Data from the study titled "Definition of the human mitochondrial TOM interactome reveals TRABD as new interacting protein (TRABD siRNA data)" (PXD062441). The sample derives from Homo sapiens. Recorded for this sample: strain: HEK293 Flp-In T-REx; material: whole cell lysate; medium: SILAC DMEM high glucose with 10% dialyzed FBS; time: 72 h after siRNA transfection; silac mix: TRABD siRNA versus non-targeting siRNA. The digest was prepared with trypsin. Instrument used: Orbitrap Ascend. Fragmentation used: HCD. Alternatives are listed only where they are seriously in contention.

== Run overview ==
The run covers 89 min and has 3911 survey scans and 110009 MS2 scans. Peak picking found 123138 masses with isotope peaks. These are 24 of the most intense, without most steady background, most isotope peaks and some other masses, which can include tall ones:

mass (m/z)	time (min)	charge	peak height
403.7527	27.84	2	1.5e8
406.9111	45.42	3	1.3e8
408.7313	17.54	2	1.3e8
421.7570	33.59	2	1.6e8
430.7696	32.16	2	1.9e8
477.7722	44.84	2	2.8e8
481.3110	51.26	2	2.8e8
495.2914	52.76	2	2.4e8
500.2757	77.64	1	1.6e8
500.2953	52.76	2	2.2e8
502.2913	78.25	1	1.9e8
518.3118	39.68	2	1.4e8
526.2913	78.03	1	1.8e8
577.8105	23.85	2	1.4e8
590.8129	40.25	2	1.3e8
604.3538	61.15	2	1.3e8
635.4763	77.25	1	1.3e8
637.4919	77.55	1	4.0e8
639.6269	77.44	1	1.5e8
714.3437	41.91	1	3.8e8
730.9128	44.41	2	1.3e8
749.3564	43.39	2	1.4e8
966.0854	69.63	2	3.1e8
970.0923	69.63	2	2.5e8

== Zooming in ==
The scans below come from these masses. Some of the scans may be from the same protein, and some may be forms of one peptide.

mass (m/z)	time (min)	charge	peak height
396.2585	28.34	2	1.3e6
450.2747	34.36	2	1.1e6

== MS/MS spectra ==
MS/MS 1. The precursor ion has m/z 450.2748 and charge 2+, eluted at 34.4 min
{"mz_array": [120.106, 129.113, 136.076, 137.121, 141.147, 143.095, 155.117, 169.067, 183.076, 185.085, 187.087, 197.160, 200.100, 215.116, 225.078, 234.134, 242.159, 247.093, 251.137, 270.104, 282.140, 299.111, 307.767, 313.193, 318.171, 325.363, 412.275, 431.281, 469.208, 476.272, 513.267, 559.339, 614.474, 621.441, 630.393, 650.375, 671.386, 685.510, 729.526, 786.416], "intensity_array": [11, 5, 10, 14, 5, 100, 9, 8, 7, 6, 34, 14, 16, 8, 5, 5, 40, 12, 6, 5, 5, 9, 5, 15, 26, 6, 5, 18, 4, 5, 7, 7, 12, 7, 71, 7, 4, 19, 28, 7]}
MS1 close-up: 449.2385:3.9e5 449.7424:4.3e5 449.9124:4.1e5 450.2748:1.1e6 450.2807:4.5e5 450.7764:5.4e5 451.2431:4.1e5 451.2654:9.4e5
What each peak is: {"y3 +IYK[+8.0142]": 431.281, "y5 +AG": 559.339, "b2 +IQ": 242.159, "imm. Y": 136.076}
Plausible peptides:
1. IQVAGIYK[+8.0142] (65%)
2. other (35%)
From: Breast cancer metastasis-suppressor 1 (BRMS1, Q9HCU9), if the peptide is right

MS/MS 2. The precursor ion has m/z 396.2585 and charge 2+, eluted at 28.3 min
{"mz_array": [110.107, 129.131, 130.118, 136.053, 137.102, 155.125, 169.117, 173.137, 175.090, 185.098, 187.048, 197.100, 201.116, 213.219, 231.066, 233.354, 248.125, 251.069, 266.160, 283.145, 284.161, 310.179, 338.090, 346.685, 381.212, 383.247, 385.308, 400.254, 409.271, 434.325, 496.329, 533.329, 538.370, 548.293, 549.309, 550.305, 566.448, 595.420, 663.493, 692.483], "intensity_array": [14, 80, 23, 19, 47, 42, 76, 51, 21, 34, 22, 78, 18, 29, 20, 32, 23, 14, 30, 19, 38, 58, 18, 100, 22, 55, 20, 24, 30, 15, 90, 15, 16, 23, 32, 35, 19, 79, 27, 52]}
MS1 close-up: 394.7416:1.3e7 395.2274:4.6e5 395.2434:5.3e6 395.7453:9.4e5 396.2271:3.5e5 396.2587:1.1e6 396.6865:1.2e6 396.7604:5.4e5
What each peak is: {"y1 +K[+8.0142]": 155.125, "y2 +E": 284.161, "y3 +V": 383.247, "y4 +I": 496.329, "b4": 409.271, "y2-H2O": 266.160}
Plausible peptides:
1. VPVIVEK[+8.0142] (99%)
From: Gamma-aminobutyric acid receptor-associated protein-like 2 (GABARAPL2, P60520) (or a close relative)

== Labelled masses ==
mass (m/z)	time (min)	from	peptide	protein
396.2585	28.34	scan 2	VPVIVEK[+8.0142]	GABARAPL2 (or a close relative)
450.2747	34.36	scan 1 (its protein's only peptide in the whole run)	IQVAGIYK[+8.0142] (uncertain)	BRMS1, if the peptide is right (rests on one peptide)